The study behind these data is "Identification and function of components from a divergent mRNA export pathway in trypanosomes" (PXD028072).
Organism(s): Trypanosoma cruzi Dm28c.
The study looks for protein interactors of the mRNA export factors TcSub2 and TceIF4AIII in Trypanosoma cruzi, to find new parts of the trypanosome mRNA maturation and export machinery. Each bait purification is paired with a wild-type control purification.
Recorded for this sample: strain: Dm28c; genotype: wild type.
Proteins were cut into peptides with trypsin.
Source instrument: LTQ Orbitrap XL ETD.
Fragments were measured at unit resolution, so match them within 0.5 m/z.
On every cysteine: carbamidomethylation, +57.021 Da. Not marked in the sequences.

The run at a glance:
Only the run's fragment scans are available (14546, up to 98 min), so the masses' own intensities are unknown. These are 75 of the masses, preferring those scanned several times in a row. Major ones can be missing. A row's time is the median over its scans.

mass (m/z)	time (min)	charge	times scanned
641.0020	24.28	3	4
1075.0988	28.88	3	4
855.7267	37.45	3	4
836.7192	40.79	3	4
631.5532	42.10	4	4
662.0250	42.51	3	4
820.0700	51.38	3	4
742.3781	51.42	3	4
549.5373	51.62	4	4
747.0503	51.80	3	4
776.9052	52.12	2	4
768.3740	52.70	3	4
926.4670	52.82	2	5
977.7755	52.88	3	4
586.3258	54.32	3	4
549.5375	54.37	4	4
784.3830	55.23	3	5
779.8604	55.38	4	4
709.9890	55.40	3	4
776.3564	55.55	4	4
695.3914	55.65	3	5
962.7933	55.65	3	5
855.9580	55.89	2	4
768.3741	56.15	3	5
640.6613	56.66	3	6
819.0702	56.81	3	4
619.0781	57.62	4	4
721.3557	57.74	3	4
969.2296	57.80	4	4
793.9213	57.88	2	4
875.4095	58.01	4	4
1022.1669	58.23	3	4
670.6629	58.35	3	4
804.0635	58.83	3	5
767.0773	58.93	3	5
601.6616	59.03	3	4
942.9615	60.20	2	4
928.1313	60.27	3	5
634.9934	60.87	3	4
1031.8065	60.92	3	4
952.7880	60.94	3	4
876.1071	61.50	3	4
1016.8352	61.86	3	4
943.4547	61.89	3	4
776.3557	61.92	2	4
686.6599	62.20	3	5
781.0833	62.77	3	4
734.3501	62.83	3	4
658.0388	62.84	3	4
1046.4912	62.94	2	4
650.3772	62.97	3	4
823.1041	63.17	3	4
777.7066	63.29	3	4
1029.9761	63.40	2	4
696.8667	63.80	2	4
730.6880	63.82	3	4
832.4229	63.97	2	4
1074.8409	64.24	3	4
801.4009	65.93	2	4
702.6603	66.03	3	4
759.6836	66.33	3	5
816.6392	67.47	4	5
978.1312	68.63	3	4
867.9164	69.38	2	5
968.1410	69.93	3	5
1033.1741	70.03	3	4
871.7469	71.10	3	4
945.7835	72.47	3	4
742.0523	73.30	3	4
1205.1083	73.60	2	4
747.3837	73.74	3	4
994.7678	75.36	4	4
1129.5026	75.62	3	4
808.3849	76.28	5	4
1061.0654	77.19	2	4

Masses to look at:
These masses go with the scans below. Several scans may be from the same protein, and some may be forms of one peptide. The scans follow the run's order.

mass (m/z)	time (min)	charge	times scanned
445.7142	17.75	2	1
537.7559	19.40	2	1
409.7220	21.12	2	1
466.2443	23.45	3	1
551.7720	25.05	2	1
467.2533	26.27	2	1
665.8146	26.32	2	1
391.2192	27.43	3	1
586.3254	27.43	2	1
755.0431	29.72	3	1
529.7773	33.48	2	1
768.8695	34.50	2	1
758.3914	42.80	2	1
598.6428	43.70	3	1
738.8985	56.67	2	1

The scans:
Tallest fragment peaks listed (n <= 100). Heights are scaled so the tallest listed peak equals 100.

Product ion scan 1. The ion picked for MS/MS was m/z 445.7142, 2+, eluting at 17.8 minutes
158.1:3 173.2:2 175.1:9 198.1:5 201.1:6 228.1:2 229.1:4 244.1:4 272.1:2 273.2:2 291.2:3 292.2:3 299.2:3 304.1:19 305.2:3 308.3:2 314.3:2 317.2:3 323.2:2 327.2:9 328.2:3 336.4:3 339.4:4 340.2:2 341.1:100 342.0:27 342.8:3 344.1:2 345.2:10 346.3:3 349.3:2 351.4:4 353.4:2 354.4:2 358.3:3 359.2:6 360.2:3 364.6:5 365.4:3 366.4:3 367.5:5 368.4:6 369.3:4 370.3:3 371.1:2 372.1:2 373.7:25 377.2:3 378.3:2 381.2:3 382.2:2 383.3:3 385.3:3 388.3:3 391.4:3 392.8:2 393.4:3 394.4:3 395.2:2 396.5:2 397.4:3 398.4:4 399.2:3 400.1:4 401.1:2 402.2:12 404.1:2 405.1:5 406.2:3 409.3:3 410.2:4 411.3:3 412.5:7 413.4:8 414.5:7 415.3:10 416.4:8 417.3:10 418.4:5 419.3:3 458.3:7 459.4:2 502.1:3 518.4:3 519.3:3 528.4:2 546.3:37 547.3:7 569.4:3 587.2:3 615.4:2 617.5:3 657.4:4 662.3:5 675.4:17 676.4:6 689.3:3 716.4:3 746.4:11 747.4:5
Sequence: GSAELEER
ID confidence: very high
Protein: Putative NUP-1 protein (C4B63_9g272, A0A2V2VSZ9)
Annotation: {"y4": 546.3, "y6^2": 373.7, "y2": 304.1, "y5": 675.4, "y6": 746.4, "b4": 345.2, "y7^2": 417.3, "y3-H2O": 415.3, "y1": 175.1, "b4-H2O": 327.2, "y4 iso1": 547.3, "b5": 458.3, "y5 iso1": 676.4, "b3-H2O": 198.1, "y6 iso1": 747.4, "y5-H2O": 657.4, "b7": 716.4, "b5 iso1": 459.4}

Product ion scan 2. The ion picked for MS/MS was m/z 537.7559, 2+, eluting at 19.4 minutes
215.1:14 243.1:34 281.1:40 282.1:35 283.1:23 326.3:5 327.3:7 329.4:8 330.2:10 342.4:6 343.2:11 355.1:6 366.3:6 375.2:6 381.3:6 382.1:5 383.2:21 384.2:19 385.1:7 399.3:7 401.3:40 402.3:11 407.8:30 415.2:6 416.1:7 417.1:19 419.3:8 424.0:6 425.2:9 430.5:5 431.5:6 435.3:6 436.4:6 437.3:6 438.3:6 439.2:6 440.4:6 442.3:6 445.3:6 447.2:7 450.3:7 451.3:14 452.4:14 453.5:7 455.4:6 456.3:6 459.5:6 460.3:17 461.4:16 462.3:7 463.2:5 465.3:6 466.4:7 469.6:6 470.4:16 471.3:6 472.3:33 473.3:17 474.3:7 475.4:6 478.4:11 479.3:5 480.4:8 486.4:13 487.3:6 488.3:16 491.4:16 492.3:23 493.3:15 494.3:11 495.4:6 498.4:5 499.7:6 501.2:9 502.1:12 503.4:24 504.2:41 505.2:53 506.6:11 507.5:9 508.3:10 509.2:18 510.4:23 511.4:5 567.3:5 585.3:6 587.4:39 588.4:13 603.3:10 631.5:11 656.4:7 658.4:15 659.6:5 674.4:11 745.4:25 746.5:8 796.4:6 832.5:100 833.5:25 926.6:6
Sequence: LESSADAPER
ID confidence: very high
Protein: Putative NUP-1 protein (C4B63_9g272, A0A2V2VSZ9)
Annotation: {"y8": 832.5, "y3": 401.3, "y5": 587.4, "b2": 243.1, "y4": 472.3, "y8 iso1": 833.5, "y7": 745.4, "a5": 460.3, "b5": 488.3, "b5-H2O": 470.4, "y6": 658.4, "y5 iso1": 588.4, "b7": 674.4, "y3 iso1": 402.3, "b6": 603.3, "b3": 330.2, "y7 iso1": 746.5, "b4-H2O": 399.3, "b7-H2O": 656.4, "b5-H2O iso1": 471.3, "b6-H2O": 585.3}

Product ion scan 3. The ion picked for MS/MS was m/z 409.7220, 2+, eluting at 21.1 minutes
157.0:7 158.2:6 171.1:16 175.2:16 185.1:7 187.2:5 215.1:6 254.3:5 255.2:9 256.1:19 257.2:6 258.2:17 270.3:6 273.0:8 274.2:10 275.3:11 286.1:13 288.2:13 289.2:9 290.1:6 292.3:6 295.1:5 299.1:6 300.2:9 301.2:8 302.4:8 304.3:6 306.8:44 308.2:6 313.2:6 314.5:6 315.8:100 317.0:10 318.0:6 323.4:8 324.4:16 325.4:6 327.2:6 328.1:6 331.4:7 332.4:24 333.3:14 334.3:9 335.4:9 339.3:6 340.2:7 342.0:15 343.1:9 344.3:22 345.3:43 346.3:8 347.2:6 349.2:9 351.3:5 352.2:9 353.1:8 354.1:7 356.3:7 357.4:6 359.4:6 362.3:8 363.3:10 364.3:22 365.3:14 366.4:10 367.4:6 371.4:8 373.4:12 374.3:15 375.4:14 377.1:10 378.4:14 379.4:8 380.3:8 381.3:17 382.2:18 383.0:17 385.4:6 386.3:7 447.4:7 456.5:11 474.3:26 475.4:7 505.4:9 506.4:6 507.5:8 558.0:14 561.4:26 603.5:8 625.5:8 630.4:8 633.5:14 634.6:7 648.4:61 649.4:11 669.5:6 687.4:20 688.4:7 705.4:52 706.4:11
Sequence: IGSSEGLR
ID confidence: high
Close rivals: IGSSEGIR (very low)
Protein: Putative NUP-1 protein (C4B63_9g272, A0A2V2VSZ9)
Annotation (first sequence): {"y6-H2O^2": 315.8, "y6": 648.4, "y7": 705.4, "y3": 345.3, "y5": 561.4, "y4 or b5": 474.3, "y7-H2O": 687.4, "b3": 258.2, "y1": 175.2, "b2": 171.1, "y2": 288.2, "y7 iso1": 706.4, "y6 iso1": 649.4, "y6-H2O": 630.4, "y2-H2O": 270.3}

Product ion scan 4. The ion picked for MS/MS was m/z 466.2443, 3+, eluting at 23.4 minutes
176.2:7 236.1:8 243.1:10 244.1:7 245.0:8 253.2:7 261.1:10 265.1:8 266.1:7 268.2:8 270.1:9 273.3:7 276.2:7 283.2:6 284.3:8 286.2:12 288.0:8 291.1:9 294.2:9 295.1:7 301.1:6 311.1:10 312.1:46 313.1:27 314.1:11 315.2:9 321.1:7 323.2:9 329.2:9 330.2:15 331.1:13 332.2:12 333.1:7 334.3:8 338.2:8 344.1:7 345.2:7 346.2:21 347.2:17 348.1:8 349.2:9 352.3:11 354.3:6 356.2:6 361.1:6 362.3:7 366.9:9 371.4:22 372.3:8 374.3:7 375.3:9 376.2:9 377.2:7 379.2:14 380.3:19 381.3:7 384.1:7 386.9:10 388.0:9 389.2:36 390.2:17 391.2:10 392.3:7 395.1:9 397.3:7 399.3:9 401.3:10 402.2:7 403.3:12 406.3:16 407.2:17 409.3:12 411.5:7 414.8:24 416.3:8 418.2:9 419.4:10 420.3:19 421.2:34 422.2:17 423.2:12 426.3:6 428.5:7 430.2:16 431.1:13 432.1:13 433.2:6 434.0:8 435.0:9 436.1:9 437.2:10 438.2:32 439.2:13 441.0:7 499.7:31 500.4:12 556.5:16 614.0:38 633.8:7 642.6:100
Sequence: IGDIVASGSAHQGGK
ID confidence: very high
Protein: Coronin (Coro1a, V5DFK6)
Annotation: {"y14^2": 642.6, "y13^2": 614.0, "y4": 389.2, "y11^2": 499.7, "y9^2": 414.8, "y12^2": 556.5, "b3": 286.2, "y3": 261.1, "b4": 399.3}

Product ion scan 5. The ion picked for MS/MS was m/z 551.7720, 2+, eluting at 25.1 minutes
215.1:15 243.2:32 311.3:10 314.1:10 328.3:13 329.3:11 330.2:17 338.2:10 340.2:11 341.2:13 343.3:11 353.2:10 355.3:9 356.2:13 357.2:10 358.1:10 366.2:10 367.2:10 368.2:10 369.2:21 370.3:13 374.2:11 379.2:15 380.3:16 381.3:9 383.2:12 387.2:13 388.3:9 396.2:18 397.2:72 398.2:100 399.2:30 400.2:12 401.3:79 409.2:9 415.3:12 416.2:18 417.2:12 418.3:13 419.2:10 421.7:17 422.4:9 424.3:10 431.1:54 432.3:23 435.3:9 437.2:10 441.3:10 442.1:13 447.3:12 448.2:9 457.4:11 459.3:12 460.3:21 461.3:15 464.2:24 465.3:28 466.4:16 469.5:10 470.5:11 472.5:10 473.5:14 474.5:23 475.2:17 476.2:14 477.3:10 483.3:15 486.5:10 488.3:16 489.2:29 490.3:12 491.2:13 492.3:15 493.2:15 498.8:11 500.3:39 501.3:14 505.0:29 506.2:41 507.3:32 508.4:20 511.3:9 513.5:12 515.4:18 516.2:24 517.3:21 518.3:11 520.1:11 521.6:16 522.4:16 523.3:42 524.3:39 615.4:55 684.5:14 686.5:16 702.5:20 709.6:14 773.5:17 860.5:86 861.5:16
Sequence: LESSADVPER
ID confidence: very high
Protein: Putative NUP-1 protein (C4B63_9g272, A0A2V2VSZ9)
Annotation: {"y8": 860.5, "y3": 401.3, "y5": 615.4, "y8^2": 431.1, "y4": 500.3, "b2": 243.2, "b7": 702.5, "b3": 330.2, "y8 iso1": 861.5, "b5": 488.3, "y6": 686.5, "a2": 215.1, "y4-NH3": 483.3, "y4 iso1": 501.3, "y3-H2O": 383.2, "b4": 417.2}

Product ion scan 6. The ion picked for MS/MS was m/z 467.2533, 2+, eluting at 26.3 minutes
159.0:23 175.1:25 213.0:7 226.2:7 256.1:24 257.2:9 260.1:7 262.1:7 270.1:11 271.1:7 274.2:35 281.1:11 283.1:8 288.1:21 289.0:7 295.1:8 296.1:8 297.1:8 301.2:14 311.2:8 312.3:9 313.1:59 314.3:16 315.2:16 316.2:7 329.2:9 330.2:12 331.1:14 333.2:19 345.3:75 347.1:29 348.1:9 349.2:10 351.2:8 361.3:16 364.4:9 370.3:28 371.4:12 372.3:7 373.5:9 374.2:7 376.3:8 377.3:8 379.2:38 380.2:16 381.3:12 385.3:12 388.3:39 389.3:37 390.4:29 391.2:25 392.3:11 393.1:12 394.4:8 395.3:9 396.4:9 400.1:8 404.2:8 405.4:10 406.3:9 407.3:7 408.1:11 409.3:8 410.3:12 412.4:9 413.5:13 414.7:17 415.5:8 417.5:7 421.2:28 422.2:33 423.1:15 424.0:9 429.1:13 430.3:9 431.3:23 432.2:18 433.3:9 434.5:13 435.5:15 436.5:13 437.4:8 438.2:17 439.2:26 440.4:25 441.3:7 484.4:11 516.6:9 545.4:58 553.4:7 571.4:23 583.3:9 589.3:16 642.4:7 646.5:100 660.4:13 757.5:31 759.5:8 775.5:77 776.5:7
Sequence: SAETSLAVR
ID confidence: very high
Protein: Putative NUP-1 protein (C4B63_9g272, A0A2V2VSZ9)
Annotation: {"y6": 646.5, "y7": 775.5, "y3": 345.3, "y5": 545.4, "y7^2": 388.3, "y2": 274.2, "y1": 175.1, "b2": 159.0, "b3": 288.1, "b6": 589.3, "b7": 660.4, "b3-H2O": 270.1, "b8": 759.5, "b7-H2O": 642.4, "a3": 260.1, "y7 iso1": 776.5}

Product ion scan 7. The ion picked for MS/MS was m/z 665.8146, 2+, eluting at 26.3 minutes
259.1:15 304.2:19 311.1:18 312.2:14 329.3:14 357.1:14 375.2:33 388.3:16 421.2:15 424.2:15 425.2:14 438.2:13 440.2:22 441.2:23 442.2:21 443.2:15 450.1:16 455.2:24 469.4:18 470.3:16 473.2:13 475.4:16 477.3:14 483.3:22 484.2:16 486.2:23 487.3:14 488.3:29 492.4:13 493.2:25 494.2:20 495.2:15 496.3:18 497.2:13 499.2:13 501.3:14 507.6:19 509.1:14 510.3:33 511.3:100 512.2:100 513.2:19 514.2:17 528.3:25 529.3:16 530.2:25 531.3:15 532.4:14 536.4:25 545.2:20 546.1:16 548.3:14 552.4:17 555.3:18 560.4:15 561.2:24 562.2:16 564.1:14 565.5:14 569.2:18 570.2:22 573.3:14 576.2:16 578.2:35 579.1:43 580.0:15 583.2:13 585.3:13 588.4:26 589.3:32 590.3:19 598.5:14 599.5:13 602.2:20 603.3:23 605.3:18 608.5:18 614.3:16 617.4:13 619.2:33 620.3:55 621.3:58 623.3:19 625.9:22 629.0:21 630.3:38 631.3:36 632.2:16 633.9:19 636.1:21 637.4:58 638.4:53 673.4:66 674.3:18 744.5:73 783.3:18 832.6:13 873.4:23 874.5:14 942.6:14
Sequence: QAEEEAGQLAER
ID confidence: very high
Protein: Putative NUP-1 protein (C4B63_9g272, A0A2V2VSZ9)
Annotation: {"y7": 744.5, "y6": 673.4, "y3": 375.2, "y4": 488.3, "y8": 873.4, "b4-NH3": 441.2, "b5-NH3": 570.2, "b4-H2O": 440.2, "y2": 304.2, "b3-H2O": 311.1, "y6 iso1": 674.3, "b5-H2O": 569.2, "y8 iso1": 874.5}

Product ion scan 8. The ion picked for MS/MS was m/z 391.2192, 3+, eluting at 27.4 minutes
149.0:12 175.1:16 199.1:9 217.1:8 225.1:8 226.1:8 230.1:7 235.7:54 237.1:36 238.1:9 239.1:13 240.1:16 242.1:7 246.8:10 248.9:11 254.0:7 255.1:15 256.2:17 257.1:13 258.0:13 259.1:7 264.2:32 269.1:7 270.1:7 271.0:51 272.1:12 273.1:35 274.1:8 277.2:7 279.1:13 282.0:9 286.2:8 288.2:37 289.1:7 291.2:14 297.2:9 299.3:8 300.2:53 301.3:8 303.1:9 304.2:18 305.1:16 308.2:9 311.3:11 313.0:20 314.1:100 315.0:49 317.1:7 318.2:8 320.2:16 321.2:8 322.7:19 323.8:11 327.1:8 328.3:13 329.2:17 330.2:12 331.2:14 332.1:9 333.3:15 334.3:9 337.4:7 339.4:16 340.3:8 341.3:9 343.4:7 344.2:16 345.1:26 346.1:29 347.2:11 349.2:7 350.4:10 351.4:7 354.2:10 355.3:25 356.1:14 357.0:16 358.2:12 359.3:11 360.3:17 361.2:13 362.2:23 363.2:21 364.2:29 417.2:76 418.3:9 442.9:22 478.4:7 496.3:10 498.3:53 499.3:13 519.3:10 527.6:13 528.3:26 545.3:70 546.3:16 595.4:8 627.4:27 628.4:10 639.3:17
Sequence: VRELEQELR
ID confidence: very high
Protein: Putative NUP-1 protein (C4B63_9g272, A0A2V2VSZ9)
Annotation: {"b5^2": 314.1, "y3": 417.2, "y4": 545.3, "b4": 498.3, "y2": 288.2, "y4^2": 273.1, "b5": 627.4, "b7^2": 442.9, "b2": 256.2, "y4 iso1": 546.3, "y1": 175.1, "b5 iso1": 628.4, "y3 iso1": 418.3}

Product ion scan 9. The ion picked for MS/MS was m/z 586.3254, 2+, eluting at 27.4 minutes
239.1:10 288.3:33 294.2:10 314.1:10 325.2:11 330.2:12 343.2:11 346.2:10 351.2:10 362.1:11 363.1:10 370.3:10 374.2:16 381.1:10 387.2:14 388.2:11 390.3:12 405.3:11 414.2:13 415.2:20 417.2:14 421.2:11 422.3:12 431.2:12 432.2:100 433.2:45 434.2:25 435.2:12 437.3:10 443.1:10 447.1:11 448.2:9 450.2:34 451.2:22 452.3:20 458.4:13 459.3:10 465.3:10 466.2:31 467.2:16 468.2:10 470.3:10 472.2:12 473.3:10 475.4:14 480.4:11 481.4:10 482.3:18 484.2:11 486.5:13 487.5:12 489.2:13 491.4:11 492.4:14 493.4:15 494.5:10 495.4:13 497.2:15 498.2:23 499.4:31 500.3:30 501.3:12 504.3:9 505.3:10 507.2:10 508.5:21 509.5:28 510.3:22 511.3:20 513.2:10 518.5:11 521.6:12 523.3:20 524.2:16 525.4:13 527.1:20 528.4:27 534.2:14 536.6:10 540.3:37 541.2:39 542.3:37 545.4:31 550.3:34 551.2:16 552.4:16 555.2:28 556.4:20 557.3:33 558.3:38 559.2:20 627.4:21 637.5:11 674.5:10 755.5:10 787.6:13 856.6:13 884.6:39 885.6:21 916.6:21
Same neutral mass as scan 8, in a different charge state and at about the same time. The peaks in common include scan 8's b4, b5, y2, y3 and y4.
Sequence: VRELEQELR
ID confidence: very high
Protein: Putative NUP-1 protein (C4B63_9g272, A0A2V2VSZ9)
Annotation: {"b7": 884.6, "y2": 288.3, "b8^2": 499.4, "y4": 545.4, "b4": 498.2, "b5": 627.4, "y7": 916.6, "b7 iso1": 885.6, "y3": 417.2, "y6": 787.6, "y5": 674.5, "b2-NH3": 239.1, "b6": 755.5}

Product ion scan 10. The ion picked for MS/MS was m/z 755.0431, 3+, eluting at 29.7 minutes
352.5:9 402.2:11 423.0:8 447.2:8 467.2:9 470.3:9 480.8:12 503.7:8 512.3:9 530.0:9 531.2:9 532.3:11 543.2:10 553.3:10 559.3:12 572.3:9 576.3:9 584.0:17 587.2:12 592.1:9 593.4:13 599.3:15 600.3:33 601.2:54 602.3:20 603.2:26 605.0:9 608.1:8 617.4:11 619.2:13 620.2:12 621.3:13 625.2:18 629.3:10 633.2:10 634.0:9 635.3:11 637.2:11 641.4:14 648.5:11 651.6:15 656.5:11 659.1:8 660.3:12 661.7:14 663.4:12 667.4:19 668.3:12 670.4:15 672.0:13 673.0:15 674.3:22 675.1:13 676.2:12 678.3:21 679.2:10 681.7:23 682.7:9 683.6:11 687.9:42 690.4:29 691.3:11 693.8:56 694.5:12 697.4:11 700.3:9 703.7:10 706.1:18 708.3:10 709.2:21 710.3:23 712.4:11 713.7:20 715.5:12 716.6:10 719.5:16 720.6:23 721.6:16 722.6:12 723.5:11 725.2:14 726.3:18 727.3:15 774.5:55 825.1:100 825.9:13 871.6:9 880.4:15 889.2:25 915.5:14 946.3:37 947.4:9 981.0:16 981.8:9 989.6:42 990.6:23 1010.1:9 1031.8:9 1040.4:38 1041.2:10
Sequence: ALTSNQTGGSGDVQEDTTVVKR
ID confidence: very high
Protein: Uncharacterized protein (TCDM_05758, V5DEB6)
Annotation: {"y16^2": 825.1, "y20^3": 693.8, "y15^2": 774.5, "y19^2": 989.6, "y20^2": 1040.4, "y18^2": 946.3, "y17^2": 889.2, "y3": 402.2}

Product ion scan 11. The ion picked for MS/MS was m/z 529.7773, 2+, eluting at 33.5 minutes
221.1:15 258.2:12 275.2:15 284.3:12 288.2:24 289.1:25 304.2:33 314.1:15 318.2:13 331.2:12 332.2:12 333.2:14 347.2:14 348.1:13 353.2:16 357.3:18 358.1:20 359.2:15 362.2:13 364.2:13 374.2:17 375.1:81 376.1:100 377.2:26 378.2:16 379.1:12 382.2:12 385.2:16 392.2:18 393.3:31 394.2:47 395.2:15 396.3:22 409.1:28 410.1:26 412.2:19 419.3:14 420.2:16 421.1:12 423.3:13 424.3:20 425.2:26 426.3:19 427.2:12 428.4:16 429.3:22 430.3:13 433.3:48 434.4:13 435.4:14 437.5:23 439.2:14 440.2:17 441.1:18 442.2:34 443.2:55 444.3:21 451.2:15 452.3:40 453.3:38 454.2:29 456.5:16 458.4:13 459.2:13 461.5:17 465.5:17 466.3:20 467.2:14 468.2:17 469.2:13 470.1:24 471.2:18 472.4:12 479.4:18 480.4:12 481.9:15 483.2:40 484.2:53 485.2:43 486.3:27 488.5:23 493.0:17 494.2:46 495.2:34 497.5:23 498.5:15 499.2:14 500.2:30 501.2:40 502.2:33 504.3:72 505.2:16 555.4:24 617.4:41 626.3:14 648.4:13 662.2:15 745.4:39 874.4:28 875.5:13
Sequence: ALEQLAEER
ID confidence: very high
Protein: Putative NUP-1 protein (C4B63_9g272, A0A2V2VSZ9)
Annotation: {"y4": 504.3, "y3": 433.3, "y8^2": 494.2, "y5": 617.4, "y6": 745.4, "b4": 442.2, "y2": 304.2, "y7": 874.4, "b4-NH3": 425.2, "b5": 555.4, "y4 iso1": 505.2, "b3": 314.1, "y3 iso1": 434.4, "y7 iso1": 875.5}

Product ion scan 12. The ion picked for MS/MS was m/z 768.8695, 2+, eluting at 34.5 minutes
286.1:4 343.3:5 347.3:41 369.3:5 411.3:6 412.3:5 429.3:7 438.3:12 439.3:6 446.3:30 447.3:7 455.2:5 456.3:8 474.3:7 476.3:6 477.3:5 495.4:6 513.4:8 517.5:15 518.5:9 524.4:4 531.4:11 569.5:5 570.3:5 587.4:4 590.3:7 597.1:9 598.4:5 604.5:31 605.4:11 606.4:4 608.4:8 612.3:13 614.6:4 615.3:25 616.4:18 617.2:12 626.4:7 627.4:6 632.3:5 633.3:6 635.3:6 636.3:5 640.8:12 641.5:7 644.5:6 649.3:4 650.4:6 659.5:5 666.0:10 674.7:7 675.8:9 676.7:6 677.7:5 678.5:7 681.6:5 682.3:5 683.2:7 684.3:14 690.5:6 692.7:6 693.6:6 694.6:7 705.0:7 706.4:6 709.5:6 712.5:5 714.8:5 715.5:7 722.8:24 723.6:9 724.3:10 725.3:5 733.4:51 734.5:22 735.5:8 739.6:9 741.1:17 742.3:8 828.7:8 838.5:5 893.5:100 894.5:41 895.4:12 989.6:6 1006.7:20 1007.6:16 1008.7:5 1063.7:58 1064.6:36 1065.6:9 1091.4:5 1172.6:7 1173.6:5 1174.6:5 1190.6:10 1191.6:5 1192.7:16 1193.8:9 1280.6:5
Sequence: IGSSEGLCESAVATR
ID confidence: very high
Protein: Putative NUP-1 protein (C4B63_9g272, A0A2V2VSZ9)
Annotation: {"y8": 893.5, "y10": 1063.7, "y7": 733.4, "y3": 347.3, "y8 iso1": 894.5, "y10 iso1": 1064.6, "y6": 604.5, "y4": 446.3, "y7 iso1": 734.5, "y9": 1006.7, "y9 iso1": 1007.6, "y11": 1192.7, "y5": 517.5, "y13^2": 684.3, "y8-H2O^2": 438.3, "b6": 531.4, "y6 iso1": 605.4, "b12": 1190.6, "y11^2": 597.1, "y11 iso1": 1193.8, "b6-H2O": 513.4, "b5-H2O": 456.3, "b5": 474.3, "b12-H2O": 1172.6, "y7-H2O": 715.5, "y4-NH3": 429.3, "b7-H2O": 626.4, "y9-NH3": 989.6, "b7": 644.5, "b12 iso1": 1191.6, "y11-H2O": 1174.6, "y14^2": 712.5, "b12-H2O iso1": 1173.6}

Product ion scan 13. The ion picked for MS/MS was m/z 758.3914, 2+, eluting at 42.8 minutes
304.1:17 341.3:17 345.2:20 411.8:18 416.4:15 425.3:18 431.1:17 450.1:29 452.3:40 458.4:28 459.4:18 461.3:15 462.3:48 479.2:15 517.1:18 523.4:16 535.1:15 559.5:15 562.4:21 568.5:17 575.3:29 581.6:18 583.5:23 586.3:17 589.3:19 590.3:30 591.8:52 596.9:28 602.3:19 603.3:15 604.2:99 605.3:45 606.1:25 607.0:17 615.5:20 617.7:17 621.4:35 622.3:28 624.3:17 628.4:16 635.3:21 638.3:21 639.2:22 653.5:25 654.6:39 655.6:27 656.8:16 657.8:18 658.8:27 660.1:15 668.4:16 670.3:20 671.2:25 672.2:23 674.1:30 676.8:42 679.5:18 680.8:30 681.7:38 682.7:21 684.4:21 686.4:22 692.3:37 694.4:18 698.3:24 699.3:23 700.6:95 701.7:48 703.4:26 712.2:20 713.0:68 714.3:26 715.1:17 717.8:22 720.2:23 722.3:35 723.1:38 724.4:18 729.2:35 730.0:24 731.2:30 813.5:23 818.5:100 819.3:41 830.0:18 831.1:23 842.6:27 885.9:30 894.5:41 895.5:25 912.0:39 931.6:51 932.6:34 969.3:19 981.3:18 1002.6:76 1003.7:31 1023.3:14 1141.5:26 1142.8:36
Sequence: LSAGNAAIDQLSAER
ID confidence: very high
Protein: Putative NUP-1 protein (C4B63_9g272, A0A2V2VSZ9)
Annotation: {"y7": 818.5, "y9": 1002.6, "y8": 931.6, "y4": 462.3, "y8 iso1": 932.6, "y9 iso1": 1003.7, "y5": 575.3, "b12": 1141.5, "y6": 703.4, "b9": 813.5, "b5-H2O": 425.3, "y2": 304.1}

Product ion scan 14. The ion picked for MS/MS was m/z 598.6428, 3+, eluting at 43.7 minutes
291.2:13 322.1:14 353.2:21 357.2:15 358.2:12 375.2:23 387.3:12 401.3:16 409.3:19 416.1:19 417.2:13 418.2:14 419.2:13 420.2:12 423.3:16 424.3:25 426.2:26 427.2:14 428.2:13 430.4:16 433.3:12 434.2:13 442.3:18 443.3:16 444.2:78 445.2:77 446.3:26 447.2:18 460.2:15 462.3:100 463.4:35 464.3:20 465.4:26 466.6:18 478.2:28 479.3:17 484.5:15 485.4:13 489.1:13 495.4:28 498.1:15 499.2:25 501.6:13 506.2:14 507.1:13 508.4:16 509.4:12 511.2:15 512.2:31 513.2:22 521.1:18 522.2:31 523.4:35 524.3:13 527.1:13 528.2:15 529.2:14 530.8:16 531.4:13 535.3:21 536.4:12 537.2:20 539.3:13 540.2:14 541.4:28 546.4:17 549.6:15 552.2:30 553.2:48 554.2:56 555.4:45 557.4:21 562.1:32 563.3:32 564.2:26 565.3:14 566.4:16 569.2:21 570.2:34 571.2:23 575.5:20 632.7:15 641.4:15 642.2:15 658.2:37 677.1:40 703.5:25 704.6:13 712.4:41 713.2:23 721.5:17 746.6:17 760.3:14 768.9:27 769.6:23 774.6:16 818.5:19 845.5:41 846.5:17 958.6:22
Sequence: EQLAAAHAAIDQLSAER
ID confidence: very high
Protein: Putative NUP-1 protein (C4B63_9g272, A0A2V2VSZ9)
Annotation: {"y4": 462.3, "y14^2": 712.4, "y13^2": 677.1, "y4 iso1": 463.4, "y15^2": 768.9, "y3": 375.2, "y5": 575.5, "y10^2 or b11-H2O^2": 537.2, "y7": 818.5, "b4": 442.3, "b11^2": 546.4, "y12^2": 641.4}

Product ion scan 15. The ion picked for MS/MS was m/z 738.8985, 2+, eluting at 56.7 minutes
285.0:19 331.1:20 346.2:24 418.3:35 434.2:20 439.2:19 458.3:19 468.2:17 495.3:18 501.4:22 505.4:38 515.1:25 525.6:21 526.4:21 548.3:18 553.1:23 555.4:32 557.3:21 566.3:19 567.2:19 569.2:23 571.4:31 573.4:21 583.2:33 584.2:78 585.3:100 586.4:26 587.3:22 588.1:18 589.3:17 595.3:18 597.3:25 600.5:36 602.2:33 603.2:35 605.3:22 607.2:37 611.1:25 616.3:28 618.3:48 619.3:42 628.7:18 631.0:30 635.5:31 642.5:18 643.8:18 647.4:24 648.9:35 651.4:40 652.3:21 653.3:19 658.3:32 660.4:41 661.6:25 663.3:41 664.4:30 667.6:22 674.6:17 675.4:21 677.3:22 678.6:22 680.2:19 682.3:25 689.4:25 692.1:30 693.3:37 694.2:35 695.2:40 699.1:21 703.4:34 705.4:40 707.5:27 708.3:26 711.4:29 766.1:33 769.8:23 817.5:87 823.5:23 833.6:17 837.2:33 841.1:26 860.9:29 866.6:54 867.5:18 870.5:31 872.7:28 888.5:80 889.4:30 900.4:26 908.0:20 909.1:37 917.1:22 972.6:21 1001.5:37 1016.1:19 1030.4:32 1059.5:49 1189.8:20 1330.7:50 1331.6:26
Sequence: SAETSLAAQLSSALK
ID confidence: very high
Protein: Putative NUP-1 protein (C4B63_9g272, A0A2V2VSZ9)
Annotation: {"y8": 817.5, "y9": 888.5, "b14": 1330.7, "b11": 1059.5, "y6": 618.3, "y5": 505.4, "y10": 1001.5, "y4": 418.3, "y9 iso1": 889.4, "b14 iso1": 1331.6, "y10^2": 501.4, "b10": 972.6, "y12": 1189.8, "y3": 331.1, "b5-H2O": 458.3, "b6": 589.3}

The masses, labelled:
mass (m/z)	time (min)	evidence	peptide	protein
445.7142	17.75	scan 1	GSAELEER	Putative NUP-1 protein (A0A2V2VSZ9)
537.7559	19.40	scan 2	LESSADAPER	Putative NUP-1 protein (A0A2V2VSZ9)
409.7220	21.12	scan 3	IGSSEGLR	Putative NUP-1 protein (A0A2V2VSZ9)
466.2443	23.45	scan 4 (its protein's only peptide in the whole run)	IGDIVASGSAHQGGK	Coro1a (rests on one peptide)
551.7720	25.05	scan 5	LESSADVPER	Putative NUP-1 protein (A0A2V2VSZ9)
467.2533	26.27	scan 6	SAETSLAVR	Putative NUP-1 protein (A0A2V2VSZ9)
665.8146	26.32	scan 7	QAEEEAGQLAER	Putative NUP-1 protein (A0A2V2VSZ9)
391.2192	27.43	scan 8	VRELEQELR	Putative NUP-1 protein (A0A2V2VSZ9)
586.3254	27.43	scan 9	VRELEQELR	Putative NUP-1 protein (A0A2V2VSZ9)
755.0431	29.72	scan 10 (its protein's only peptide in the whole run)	ALTSNQTGGSGDVQEDTTVVKR	Uncharacterized protein (V5DEB6) (rests on one peptide)
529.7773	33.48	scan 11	ALEQLAEER	Putative NUP-1 protein (A0A2V2VSZ9)
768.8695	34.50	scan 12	IGSSEGLCESAVATR	Putative NUP-1 protein (A0A2V2VSZ9)
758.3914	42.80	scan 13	LSAGNAAIDQLSAER	Putative NUP-1 protein (A0A2V2VSZ9)
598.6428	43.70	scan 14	EQLAAAHAAIDQLSAER	Putative NUP-1 protein (A0A2V2VSZ9)
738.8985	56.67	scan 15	SAETSLAAQLSSALK	Putative NUP-1 protein (A0A2V2VSZ9)

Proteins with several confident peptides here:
- Scans 1, 2, 3, 5, 6, 7, 8, 9, 11, 12, 13, 14 and 15: 12 peptides of Putative NUP-1 protein (C4B63_9g272, A0A2V2VSZ9). These scans cover residues 606-620, 637-646, 664-705, 720-736, 754-770, 787-796, 1006-1014, 1141-1149 and 1276-1283 of its 3180 residues.